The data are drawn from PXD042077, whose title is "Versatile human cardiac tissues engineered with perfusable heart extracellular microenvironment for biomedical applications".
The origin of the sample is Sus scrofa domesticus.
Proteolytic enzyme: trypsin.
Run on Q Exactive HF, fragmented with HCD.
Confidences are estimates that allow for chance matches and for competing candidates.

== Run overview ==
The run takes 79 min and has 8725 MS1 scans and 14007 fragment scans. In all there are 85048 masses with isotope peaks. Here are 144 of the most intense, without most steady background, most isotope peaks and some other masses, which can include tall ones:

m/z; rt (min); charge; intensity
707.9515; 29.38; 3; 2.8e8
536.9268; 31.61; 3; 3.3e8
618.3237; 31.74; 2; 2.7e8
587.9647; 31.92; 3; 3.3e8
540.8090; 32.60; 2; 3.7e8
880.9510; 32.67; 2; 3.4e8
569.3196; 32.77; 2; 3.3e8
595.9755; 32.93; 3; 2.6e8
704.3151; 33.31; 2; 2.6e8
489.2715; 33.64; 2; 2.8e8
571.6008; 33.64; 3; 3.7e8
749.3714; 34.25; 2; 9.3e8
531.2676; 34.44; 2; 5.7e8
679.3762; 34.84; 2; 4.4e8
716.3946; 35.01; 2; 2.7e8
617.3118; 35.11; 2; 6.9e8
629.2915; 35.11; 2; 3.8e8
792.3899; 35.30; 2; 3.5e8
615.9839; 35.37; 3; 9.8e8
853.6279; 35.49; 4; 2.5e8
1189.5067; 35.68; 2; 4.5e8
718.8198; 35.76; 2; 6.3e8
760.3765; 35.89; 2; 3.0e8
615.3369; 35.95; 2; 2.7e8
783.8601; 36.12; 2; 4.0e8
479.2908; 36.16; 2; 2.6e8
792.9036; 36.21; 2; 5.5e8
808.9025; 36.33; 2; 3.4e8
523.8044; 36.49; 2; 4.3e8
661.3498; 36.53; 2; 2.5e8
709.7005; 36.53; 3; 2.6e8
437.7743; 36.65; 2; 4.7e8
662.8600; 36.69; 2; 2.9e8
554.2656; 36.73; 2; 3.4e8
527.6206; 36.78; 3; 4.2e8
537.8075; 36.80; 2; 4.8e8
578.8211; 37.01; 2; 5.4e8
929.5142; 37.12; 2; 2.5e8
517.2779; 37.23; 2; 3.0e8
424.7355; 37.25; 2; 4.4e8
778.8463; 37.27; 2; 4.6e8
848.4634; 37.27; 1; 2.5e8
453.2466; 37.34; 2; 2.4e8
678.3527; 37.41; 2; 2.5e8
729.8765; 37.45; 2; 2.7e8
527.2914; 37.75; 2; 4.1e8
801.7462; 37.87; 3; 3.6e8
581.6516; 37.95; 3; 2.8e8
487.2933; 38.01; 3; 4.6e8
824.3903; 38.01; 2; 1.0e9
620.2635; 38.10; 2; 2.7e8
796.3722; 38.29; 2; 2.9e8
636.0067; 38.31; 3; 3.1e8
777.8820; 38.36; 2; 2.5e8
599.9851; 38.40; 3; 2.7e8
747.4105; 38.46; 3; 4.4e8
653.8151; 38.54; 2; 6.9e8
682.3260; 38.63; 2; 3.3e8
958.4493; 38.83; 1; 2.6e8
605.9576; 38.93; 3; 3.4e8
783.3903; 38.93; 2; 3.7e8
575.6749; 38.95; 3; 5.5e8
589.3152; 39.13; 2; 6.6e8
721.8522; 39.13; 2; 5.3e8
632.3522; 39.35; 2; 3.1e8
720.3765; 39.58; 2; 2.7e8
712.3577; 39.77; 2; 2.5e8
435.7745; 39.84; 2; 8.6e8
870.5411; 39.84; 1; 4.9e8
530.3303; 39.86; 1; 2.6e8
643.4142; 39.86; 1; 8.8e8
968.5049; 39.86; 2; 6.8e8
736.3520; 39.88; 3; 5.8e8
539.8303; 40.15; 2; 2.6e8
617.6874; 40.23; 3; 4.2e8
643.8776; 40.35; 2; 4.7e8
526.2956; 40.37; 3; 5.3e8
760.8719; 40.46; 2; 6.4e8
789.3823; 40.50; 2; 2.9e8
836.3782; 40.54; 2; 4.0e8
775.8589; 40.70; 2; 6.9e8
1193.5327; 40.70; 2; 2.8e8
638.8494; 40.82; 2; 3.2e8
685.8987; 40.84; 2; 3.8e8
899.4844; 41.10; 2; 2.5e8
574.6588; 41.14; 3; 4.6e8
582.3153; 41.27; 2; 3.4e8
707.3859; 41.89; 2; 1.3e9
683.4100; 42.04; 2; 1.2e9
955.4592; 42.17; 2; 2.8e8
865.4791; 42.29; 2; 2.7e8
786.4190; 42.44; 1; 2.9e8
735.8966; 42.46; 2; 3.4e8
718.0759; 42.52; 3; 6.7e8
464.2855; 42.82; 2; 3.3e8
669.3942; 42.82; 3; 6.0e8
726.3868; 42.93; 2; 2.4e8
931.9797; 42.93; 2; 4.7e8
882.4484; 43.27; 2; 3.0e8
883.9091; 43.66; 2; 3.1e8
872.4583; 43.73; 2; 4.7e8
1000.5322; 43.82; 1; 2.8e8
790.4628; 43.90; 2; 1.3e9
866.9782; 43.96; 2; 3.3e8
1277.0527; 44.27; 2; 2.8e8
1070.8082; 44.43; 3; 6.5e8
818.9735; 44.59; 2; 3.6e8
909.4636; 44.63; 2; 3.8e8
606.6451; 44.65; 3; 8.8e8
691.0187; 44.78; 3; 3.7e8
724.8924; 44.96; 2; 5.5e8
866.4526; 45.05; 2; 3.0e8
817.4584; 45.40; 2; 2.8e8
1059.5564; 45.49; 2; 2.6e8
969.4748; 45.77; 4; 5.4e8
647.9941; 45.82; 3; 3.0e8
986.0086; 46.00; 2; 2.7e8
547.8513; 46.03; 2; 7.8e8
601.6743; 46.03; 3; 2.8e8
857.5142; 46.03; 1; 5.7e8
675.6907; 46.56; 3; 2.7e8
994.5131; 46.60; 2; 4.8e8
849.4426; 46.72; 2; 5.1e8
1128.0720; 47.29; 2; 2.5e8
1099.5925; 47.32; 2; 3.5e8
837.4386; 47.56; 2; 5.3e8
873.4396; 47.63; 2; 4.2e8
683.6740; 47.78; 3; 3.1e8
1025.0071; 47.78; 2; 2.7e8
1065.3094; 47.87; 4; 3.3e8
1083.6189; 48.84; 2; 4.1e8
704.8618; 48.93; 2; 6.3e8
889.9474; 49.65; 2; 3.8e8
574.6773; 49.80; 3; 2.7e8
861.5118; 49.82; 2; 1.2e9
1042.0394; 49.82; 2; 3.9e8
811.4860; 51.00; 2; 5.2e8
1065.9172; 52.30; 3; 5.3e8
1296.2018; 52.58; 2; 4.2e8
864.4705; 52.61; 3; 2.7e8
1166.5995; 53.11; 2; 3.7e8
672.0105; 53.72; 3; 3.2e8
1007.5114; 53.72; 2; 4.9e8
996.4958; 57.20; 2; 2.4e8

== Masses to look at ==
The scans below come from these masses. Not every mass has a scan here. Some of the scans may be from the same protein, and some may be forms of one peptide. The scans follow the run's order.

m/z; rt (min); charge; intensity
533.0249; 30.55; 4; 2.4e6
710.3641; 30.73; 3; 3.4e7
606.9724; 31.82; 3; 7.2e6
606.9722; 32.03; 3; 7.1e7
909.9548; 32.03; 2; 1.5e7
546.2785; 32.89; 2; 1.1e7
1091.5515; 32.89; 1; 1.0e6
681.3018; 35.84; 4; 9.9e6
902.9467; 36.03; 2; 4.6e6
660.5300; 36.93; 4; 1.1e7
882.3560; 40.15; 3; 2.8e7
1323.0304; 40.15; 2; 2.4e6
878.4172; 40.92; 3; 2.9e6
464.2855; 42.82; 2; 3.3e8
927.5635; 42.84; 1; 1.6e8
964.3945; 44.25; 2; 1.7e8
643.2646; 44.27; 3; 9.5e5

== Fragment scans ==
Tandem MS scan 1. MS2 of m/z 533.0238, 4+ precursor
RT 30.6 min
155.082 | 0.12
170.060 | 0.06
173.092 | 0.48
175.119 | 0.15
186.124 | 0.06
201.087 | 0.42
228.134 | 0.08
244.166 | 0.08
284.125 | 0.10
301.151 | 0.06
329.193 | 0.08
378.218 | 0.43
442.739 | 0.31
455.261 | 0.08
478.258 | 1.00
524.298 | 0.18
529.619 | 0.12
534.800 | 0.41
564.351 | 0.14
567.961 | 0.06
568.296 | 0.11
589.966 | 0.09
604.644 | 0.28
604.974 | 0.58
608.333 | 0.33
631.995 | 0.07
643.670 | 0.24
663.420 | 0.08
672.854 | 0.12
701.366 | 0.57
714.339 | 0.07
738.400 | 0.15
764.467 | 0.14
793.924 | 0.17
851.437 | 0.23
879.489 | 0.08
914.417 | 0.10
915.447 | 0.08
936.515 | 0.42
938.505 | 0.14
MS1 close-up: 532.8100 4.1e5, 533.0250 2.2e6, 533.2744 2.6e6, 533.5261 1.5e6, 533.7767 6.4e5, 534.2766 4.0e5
Peaks accounted for:
- y1+ +R, 175.119
- y3+ +GP, 329.193
- y8++, 378.218
- y9++ +E, 442.739
- y10++ +A, 478.258
- y11++ +L, 534.800
- y12++ +F, 608.333
- y13++ +E, 672.854
- y14++ +G, 701.366
- y15++ +K[+57.0215], 793.924
- y15+++, 529.619
- y16++ +D, 851.437
- y16+++, 567.961
- y18+++ +VQ, 643.670
- b2+ +AE, 201.087
- b8+, 914.417
- y8-NH3+, 738.400
- a2+, 173.092
- GP internal, 155.082
- VQ internal, 228.134
- DK[+57.0215] internal, 301.151
- y16+++ isotope, 568.296
Best candidate: AEVQDK[+57.0215]GEFLAEGGGVRGPR
Match confidence: fairly confident, 85%
Other candidates: none

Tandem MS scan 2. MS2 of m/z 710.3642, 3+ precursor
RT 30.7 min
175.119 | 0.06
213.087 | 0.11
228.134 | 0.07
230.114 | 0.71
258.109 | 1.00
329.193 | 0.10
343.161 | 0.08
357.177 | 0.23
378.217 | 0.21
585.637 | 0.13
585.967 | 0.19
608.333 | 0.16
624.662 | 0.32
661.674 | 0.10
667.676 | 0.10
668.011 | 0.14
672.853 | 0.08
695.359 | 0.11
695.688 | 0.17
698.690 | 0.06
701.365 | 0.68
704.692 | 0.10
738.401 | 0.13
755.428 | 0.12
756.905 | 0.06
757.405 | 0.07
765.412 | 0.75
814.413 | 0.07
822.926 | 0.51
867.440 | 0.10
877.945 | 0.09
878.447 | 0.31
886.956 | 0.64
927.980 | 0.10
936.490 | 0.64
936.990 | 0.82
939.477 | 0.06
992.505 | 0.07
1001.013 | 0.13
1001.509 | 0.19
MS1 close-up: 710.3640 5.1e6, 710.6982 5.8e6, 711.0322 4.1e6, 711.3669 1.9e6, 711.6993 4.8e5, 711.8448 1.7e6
Same neutral mass as scan 1, in a different charge state and at about the same time. A modification may sit on another residue here, which would move the fragments between the two sites. Shared peaks include scan 1's y1+, y3+, y8++, y12++, y13++ and y14++.
Peaks accounted for:
- y1+ +R, 175.119
- y3+ +GP, 329.193
- y8+, 755.428
- y8++, 378.217
- y12++, 608.333
- y13++ +E, 672.853
- y14++ +G, 701.365
- y15++ +K, 765.412
- y16++ +D, 822.926
- y17++ +Q, 886.956
- y18++ +V, 936.490
- y18+++, 624.662
- y19++ +E, 1001.013
- y19+++, 667.676
- b2+ +[+57.0215]-AE, 258.109
- b3+ +V, 357.177
- y8-NH3+, 738.401
- y9-NH3+, 867.440
- y15-NH3++, 756.905
- y16-NH3++, 814.413
- y17-H2O++, 877.945
- y17-NH3++, 878.447
- y18-NH3++, 927.980
- y19-NH3++, 992.505
- a2+, 230.114
- precursor-NH3+++, 704.692
- VQ internal, 228.134
- VQD internal, 343.161
- y19+++ isotope, 668.011
- y15-NH3++ isotope, 757.405
- y18++ isotope, 936.990
- y19++ isotope, 1001.509
Best candidate: [+57.0215]-AEVQDKGEFLAEGGGVRGPR
Match confidence: fairly confident, 85%
Other candidates: none

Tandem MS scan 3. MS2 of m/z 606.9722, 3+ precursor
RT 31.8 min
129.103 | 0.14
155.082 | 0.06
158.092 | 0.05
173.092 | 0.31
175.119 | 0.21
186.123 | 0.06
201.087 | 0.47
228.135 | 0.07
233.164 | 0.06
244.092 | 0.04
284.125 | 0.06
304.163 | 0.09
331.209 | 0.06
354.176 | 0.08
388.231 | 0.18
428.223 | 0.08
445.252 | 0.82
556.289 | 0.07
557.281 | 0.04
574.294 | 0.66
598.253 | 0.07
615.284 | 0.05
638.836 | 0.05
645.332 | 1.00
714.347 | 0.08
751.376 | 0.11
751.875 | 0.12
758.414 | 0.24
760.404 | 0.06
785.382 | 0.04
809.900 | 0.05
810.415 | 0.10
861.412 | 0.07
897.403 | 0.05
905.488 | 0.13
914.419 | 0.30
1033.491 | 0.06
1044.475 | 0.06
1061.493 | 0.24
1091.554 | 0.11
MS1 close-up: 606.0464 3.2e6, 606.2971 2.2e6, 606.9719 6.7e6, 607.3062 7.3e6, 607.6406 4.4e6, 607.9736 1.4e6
Compared with scan 1, the neutral mass is about 310.17 Da lighter. Recurring here: that scan's b2+, b8+ and y1+. Shifted by that mass, divided by the ion's charge: scan 1's y15++ to 638.836 (y12++ here).
Peaks accounted for:
- y1+ +R, 175.119
- y3+ +GV, 331.209
- y4+ +G, 388.231
- y5+ +G, 445.252
- y6+ +E, 574.294
- y7+ +A, 645.332
- y8+ +L, 758.414
- y9+ +F, 905.488
- y11+ +GE, 1091.554
- y12++ +K[+57.0215], 638.836
- b2+ +AE, 201.087
- b7+, 785.382
- b8+ +E, 914.419
- b9+ +F, 1061.493
- y1-NH3+, 158.092
- y5-NH3+, 428.223
- y6-H2O+, 556.289
- y14-H2O++, 751.376
- y14-NH3++, 751.875
- b8-NH3+, 897.403
- b9-NH3+, 1044.475
- a2+, 173.092
- a9+, 1033.491
- VQ internal, 228.135
- QD internal, 244.092
Best candidate: AEVQDK[+57.0215]GEFLAEGGGVR
Match confidence: leaning, 80%
Other candidates: none

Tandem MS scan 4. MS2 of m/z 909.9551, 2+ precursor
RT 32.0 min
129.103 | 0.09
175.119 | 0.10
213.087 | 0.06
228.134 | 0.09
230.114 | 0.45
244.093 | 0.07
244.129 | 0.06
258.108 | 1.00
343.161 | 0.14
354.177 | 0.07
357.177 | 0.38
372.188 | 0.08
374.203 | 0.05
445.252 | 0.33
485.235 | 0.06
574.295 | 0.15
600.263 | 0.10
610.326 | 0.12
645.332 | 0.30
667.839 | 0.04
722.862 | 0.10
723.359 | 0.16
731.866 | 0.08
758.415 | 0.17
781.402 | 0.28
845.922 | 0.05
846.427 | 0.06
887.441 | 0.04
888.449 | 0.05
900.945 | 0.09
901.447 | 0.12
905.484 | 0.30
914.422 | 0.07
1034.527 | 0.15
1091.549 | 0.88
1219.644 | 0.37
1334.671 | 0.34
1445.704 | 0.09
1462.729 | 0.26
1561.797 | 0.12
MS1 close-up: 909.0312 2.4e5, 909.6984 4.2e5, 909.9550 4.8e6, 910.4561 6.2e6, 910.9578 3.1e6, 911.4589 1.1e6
Relative to scan 2, this peptide measures about 310.18 Da lighter. Shared peaks include that scan's b2+, b3+ and y1+. Moved by the same mass, divided by the ion's charge: scan 2's y8+ to 445.252 (y5+ here), y15++ to 610.326 (y12++ here), y16++ to 667.839 (y13++ here), y17++ to 731.866 (y14++ here), y18++ to 781.402 (y15++ here).
Peaks accounted for:
- y1+ +R, 175.119
- y5+, 445.252
- y6+ +E, 574.295
- y7+ +A, 645.332
- y8+ +L, 758.415
- y9+ +F, 905.484
- y10+ +E, 1034.527
- y11+ +G, 1091.549
- y12+ +K, 1219.644
- y12++, 610.326
- y13+ +D, 1334.671
- y13++, 667.839
- y14+ +Q, 1462.729
- y14++, 731.866
- y15+ +V, 1561.797
- y15++, 781.402
- y16++ +E, 845.922
- b2+ +[+57.0215]-AE, 258.108
- b3+ +V, 357.177
- b4+ +Q, 485.235
- b5+ +D, 600.263
- b8+ +KGE, 914.422
- y14-NH3+, 1445.704
- y14-H2O++, 722.862
- y14-NH3++, 723.359
- a2+, 230.114
- precursor-H2O++, 900.945
- precursor-NH3++, 901.447
- VQ internal, 228.134
- QD internal, 244.093
- DK internal, 244.129
- VQD internal, 343.161
- QDK internal, 372.188
- y16++ isotope, 846.427
Best candidate: [+57.0215]-AEVQDKGEFLAEGGGVR
Match confidence: fairly confident, 90%
Other candidates: none

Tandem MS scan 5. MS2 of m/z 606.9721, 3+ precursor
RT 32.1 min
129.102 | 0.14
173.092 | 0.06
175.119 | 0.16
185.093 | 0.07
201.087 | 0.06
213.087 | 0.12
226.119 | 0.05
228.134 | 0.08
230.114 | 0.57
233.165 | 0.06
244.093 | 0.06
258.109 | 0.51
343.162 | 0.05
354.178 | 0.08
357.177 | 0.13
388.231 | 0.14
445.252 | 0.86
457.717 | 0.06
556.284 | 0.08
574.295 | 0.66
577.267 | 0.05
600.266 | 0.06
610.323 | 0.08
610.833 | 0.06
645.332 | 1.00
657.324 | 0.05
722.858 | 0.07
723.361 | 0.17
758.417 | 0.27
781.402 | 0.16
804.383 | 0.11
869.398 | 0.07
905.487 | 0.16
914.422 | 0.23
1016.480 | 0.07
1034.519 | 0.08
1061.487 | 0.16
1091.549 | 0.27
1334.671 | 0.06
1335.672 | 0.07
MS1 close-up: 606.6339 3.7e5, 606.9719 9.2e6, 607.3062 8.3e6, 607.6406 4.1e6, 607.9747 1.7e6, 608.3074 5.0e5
Same neutral mass as scan 4, in a different charge state and at about the same time. Recurring here: scan 4's y7+, y8+, y9+, y10+, y11+, y12++, y13+ and y15++.
Peaks accounted for:
- y1+ +R, 175.119
- y4+ +GGV, 388.231
- y5+ +G, 445.252
- y6+ +E, 574.295
- y7+ +A, 645.332
- y8+ +L, 758.417
- y9+ +F, 905.487
- y10+ +E, 1034.519
- y11+ +G, 1091.549
- y12++ +K, 610.323
- y13+ +D, 1334.671
- y15++ +VQ, 781.402
- b2+ +[+57.0215]-AE, 258.109
- b3+ +V, 357.177
- b5+ +QD, 600.266
- b8+ +KGE, 914.422
- b8++, 457.717
- b9+ +F, 1061.487
- y6-H2O+, 556.284
- y14-H2O++, 722.858
- y14-NH3++, 723.361
- a2+, 230.114
- AE-CO internal, 173.092
- AE internal, 201.087
- VQ internal, 228.134
- QD internal, 244.093
- VQD internal, 343.162
- y13+ isotope, 1335.672
Best candidate: [+57.0215]-AEVQDKGEFLAEGGGVR
Match confidence: leaning, 70%
Other candidates: none

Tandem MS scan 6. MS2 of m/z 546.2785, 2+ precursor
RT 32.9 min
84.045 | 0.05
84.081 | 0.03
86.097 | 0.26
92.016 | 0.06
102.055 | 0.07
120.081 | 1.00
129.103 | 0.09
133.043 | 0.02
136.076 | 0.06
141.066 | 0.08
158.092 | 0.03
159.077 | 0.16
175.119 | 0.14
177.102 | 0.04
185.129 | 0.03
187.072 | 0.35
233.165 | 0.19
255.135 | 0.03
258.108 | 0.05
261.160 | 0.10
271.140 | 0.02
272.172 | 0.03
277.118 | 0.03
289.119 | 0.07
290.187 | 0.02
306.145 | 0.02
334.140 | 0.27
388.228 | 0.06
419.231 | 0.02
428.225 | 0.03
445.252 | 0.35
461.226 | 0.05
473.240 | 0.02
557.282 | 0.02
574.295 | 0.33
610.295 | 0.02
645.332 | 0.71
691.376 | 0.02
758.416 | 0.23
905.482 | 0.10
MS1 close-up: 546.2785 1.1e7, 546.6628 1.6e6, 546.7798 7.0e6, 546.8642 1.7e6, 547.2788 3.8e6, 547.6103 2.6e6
Relative to scan 4, this peptide measures about 727.35 Da lighter. Recurring here: scan 4's y1+, y5+, y6+, y7+, y8+ and y9+. Shifted by that mass: that scan's b8+ to 187.072 (b2+ here).
Peaks accounted for:
- y1+ +R, 175.119
- y4+ +GGV, 388.228
- y5+ +G, 445.252
- y6+ +E, 574.295
- y7+ +A, 645.332
- y8+ +L, 758.416
- y9+ +F, 905.482
- b2+ +GE, 187.072
- b3+ +F, 334.140
- y1-NH3+, 158.092
- y5-NH3+, 428.225
- a2+, 159.077
- a3+, 306.145
- LA internal, 185.129
- FL-CO internal, 233.165
- AEG internal, 258.108
- FL internal, 261.160
- GGGV internal, 271.140
- EF internal, 277.118
- Imm-E-H2O, 84.045
- Imm-L/I, 86.097
- Imm-E, 102.055
- Imm-F, 120.081
Best candidate: GEFLAEGGGVR
Match confidence: confident, 99%
Other candidates: none

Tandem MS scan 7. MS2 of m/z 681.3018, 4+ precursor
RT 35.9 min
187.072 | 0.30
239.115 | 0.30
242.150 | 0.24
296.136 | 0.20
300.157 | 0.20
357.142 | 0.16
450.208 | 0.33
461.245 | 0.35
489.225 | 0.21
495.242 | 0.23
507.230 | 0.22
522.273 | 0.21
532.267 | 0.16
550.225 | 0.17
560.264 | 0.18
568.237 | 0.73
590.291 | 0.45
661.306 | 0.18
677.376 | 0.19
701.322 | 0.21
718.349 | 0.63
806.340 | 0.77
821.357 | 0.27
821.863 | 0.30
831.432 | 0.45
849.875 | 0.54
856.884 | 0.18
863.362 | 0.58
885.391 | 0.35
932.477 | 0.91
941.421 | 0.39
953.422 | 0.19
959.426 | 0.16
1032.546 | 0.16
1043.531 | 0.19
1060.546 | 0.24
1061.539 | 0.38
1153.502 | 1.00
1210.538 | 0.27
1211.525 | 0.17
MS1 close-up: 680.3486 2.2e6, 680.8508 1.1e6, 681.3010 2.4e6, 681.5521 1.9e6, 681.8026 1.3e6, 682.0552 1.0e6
Peaks accounted for:
- y5+, 495.242
- y9+, 941.421
- y11+ +PD, 1153.502
- y15++, 821.357
- y16++ +A, 856.884
- b2+ +[+57.0215]-TH, 296.136
- b4+ +PG, 450.208
- b5+ +G, 507.230
- b7+ +PG, 661.306
- b9+ +SD, 863.362
- y5-H2O++, 239.115
- b5-H2O+, 489.225
- b19-H2O++, 959.426
- PGSD internal, 357.142
- y15++ isotope, 821.863
Best candidate: [+57.0215]-THPGGPGSDFAGFFHPDGPEYSSSSK
Match confidence: doubtful, 25%
Other candidates: THPGGPGSDFAGFFH[+57.0215]PDGPEYSSSSK [doubtful, 10%]

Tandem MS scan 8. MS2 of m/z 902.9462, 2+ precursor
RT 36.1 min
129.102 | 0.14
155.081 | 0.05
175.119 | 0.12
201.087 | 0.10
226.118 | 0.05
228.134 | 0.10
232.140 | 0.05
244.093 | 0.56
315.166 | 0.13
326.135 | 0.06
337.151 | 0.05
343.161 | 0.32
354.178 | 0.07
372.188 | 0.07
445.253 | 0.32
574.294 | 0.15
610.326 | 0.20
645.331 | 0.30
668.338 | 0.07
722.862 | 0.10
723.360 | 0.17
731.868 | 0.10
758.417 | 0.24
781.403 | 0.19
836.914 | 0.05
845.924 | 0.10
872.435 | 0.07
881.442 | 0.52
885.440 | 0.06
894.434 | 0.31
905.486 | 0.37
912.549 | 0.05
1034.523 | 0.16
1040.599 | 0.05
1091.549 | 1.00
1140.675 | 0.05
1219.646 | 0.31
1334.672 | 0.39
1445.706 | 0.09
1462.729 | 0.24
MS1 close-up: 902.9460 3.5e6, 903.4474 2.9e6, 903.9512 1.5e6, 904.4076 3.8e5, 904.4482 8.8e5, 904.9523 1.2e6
Against scan 4, this peptide measures about 14.02 Da lighter. Shared peaks include scan 4's y11+, y12+, y12++, y13+, y14+, y14++, y15++ and y16++. Moved by the same mass: scan 4's b2+ to 244.093, b3+ to 343.161.
Peaks accounted for:
- y1+ +R, 175.119
- y5+, 445.253
- y6+ +E, 574.294
- y7+ +A, 645.331
- y8+ +L, 758.417
- y9+ +F, 905.486
- y10+ +E, 1034.523
- y11+ +G, 1091.549
- y12+ +K, 1219.646
- y12++, 610.326
- y13+ +D, 1334.672
- y14+ +Q, 1462.729
- y14++, 731.868
- y15++ +V, 781.403
- y16++ +E, 845.924
- b2+ +[+43.0058]-AE, 244.093
- b3+ +V, 343.161
- y14-NH3+, 1445.706
- y14-H2O++, 722.862
- y14-NH3++, 723.360
- y16-H2O++, 836.914
- a3+, 315.166
- precursor-NH3++, 894.434
- AE internal, 201.087
- VQ internal, 228.134
- QDK internal, 372.188
Best candidate: [+43.0058]-AEVQDKGEFLAEGGGVR
Match confidence: fairly confident, 85%
Other candidates: none

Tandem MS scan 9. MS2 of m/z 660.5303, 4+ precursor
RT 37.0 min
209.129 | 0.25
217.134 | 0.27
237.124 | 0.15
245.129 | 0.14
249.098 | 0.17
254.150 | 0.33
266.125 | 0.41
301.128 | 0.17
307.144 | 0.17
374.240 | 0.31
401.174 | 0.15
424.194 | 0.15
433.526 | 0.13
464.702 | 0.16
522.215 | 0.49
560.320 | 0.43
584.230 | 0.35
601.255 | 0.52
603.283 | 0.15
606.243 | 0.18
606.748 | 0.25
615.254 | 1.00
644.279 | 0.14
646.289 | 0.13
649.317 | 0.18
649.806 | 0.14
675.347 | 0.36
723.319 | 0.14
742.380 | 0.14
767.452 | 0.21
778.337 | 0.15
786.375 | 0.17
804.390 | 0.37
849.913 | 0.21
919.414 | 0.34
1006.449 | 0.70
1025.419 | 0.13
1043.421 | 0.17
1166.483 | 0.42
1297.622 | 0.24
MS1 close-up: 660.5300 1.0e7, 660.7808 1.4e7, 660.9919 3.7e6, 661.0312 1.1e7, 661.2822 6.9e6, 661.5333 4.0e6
Peaks accounted for:
- y3+ +NIK, 374.240
- y4+ +W, 560.320
- y5+ +D, 675.347
- y6+ +E, 804.390
- y7+ +D, 919.414
- y8+ +S, 1006.449
- y9+ +C[+57.0215], 1166.483
- b2+ +HQ, 266.125
- b4+ +SA, 424.194
- b5+ +C[+57.0215], 584.230
- b8++ +KES, 464.702
- b9+ +D, 1043.421
- b9++, 522.215
- b10++ +W, 615.254
- y6-H2O+, 786.375
- b2-NH3+, 249.098
- b9-H2O+, 1025.419
- b10-H2O++, 606.243
- PF-CO internal, 217.134
- PF internal, 245.129
- WN internal, 301.128
- b10-H2O++ isotope, 606.748
Best candidate: HQSAC[+57.0215]KESDWPFC[+57.0215]SDEDWNIK
Match confidence: confident, 99%
Other candidates: none

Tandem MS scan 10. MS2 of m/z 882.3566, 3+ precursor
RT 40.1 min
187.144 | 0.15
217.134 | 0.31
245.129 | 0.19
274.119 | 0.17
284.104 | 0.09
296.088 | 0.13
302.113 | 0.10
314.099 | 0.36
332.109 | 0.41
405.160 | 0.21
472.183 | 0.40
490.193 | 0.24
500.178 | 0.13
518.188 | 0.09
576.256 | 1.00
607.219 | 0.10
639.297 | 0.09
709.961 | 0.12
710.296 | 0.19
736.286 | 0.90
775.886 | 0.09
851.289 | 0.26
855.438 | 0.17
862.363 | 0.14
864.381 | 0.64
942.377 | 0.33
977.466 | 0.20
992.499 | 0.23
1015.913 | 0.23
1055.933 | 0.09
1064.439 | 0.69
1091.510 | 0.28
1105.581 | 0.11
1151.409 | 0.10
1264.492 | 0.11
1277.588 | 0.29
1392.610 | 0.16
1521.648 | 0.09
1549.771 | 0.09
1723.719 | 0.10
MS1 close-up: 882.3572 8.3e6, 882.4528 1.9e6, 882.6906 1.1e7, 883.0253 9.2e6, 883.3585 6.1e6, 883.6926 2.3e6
Peaks accounted for:
- y5+, 576.256
- y6+ +C[+57.0215], 736.286
- y7+ +K, 864.381
- y8+ +I, 977.466
- y9+ +N, 1091.510
- y10+ +W, 1277.588
- y10++, 639.297
- y11+ +D, 1392.610
- y12+ +E, 1521.648
- y14+ +SD, 1723.719
- y14++, 862.363
- y15++ +C[+57.0215], 942.377
- y16++ +F, 1015.913
- y17++ +P, 1064.439
- b3+ +ESD, 332.109
- b4+ +W, 518.188
- y17-NH3++, 1055.933
- b3-H2O+, 314.099
- b4-H2O+, 500.178
- a4+, 490.193
- PF-CO internal, 217.134
- PF internal, 245.129
- DW-CO internal, 274.119
- DW internal, 302.113
- PFC[+57.0215] internal, 405.160
- PFC[+57.0215]SD internal, 607.219
Best candidate: ESDWPFC[+57.0215]SDEDWNIKC[+57.0215]PSGC[+57.0215]R
Match confidence: confident, 99%
Other candidates: none

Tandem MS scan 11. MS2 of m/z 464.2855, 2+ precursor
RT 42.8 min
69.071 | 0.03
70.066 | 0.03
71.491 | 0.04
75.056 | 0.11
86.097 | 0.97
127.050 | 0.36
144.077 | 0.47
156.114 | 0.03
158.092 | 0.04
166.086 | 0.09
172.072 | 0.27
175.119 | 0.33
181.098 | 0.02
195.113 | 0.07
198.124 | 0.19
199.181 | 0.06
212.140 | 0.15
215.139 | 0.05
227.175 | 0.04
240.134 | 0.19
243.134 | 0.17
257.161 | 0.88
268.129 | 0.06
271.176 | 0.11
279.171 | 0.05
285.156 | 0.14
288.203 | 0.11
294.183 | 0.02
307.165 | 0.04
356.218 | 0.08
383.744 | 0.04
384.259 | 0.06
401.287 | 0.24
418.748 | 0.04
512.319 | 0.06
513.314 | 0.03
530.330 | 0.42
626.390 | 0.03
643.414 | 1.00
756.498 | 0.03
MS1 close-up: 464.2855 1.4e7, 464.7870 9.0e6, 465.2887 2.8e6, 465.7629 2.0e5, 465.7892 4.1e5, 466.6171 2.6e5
Peaks accounted for:
- y1+ +R, 175.119
- y2+ +L, 288.203
- y3+ +L, 401.287
- y4+ +E, 530.330
- y5+ +L, 643.414
- y6+ +L, 756.498
- b2+ +GN, 172.072
- b3+ +L, 285.156
- y1-NH3+, 158.092
- y2-NH3+, 271.176
- y3-NH3+, 384.259
- y4-H2O+, 512.319
- y5-NH3+, 626.390
- b3-NH3+, 268.129
- a2+, 144.077
- a3+, 257.161
- LL-CO internal, 199.181
- LE-CO internal, 215.139
- LL internal, 227.175
- LE internal, 243.134
- LLE internal, 356.218
- Imm-L/I, 86.097
Best candidate: GNLLELLR
Match confidence: confident, 99%
Other candidates: none

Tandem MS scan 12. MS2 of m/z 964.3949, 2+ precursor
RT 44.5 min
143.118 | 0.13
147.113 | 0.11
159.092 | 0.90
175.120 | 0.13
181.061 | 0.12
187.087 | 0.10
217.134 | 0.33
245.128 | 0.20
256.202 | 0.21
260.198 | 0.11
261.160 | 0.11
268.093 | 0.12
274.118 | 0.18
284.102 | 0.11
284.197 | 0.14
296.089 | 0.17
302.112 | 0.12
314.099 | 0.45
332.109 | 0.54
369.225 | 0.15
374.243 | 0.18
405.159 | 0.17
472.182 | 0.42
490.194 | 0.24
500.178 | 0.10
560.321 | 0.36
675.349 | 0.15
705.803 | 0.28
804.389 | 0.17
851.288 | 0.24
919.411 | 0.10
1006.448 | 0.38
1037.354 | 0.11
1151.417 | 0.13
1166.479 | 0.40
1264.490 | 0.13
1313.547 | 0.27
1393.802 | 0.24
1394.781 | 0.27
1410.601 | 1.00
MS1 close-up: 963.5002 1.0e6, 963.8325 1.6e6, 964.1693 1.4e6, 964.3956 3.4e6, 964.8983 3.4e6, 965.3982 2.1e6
Relative to scan 9, the neutral mass is about 711.32 Da lighter. The peaks in common include that scan's y3+, y4+, y5+, y6+, y7+, y8+ and y9+. Moved by the same mass: that scan's b9+ to 332.109 (b3+ here).
Peaks accounted for:
- y1+ +K, 147.113
- y2+ +I, 260.198
- y3+ +N, 374.243
- y4+ +W, 560.321
- y5+ +D, 675.349
- y6+ +E, 804.389
- y7+ +D, 919.411
- y8+ +S, 1006.448
- y9+ +C[+57.0215], 1166.479
- y10+ +F, 1313.547
- y11+ +P, 1410.601
- y11++, 705.803
- b3+ +ESD, 332.109
- b3-H2O+, 314.099
- b4-H2O+, 500.178
- PF-CO internal, 217.134
- PF internal, 245.128
- DW-CO internal, 274.118
- DW internal, 302.112
- PFC[+57.0215] internal, 405.159
- Imm-W, 159.092
Best candidate: ESDWPFC[+57.0215]SDEDWNIK
Match confidence: confident, 99%
Other candidates: none

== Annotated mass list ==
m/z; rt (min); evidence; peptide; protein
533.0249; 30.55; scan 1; AEVQDK[+57.0215]GEFLAEGGGVRGPR; Fibrinogen alpha chain (A0A8D1JIP8)
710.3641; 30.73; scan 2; [+57.0215]-AEVQDKGEFLAEGGGVRGPR; Fibrinogen alpha chain (A0A8D1JIP8)
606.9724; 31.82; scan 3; AEVQDK[+57.0215]GEFLAEGGGVR (uncertain); Fibrinogen alpha chain (A0A8D1JIP8), if the peptide is right
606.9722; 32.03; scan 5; [+57.0215]-AEVQDKGEFLAEGGGVR (uncertain); Fibrinogen alpha chain (A0A8D1JIP8), if the peptide is right
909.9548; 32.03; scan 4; [+57.0215]-AEVQDKGEFLAEGGGVR; Fibrinogen alpha chain (A0A8D1JIP8)
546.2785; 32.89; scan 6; GEFLAEGGGVR; Fibrinogen alpha chain (A0A8D1JIP8)
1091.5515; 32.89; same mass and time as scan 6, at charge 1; GEFLAEGGGVR; Fibrinogen alpha chain (A0A8D1JIP8)
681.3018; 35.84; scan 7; [+57.0215]-THPGGPGSDFAGFFHPDGPEYSSSSK (only a guess); a variant or close relative of Fibrinogen alpha chain (A0A8D1JIP8), if the peptide is right
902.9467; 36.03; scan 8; [+43.0058]-AEVQDKGEFLAEGGGVR; Fibrinogen alpha chain (A0A8D1JIP8)
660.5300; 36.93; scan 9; HQSAC[+57.0215]KESDWPFC[+57.0215]SDEDWNIK; Fibrinogen alpha chain (A0A8D1JIP8)
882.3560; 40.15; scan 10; ESDWPFC[+57.0215]SDEDWNIKC[+57.0215]PSGC[+57.0215]R; Fibrinogen alpha chain (A0A8D1JIP8)
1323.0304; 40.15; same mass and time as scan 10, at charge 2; ESDWPFC[+57.0215]SDEDWNIKC[+57.0215]PSGC[+57.0215]R; Fibrinogen alpha chain (A0A8D1JIP8)
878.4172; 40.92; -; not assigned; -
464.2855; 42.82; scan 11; GNLLELLR; a variant or close relative of Fibrinogen alpha chain (A0A8D1JIP8)
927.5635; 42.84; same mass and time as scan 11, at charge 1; GNLLELLR; a variant or close relative of Fibrinogen alpha chain (A0A8D1JIP8)
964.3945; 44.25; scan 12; ESDWPFC[+57.0215]SDEDWNIK; Fibrinogen alpha chain (A0A8D1JIP8)
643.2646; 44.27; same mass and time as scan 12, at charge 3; ESDWPFC[+57.0215]SDEDWNIK; Fibrinogen alpha chain (A0A8D1JIP8)

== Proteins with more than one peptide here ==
- Scans 1, 2, 4, 6, 8, 9, 10, 11 and 12: 7 peptides of Fibrinogen alpha chain (A0A8D1JIP8) or of its close relatives. Scans 3, 5 and 7 may belong here too.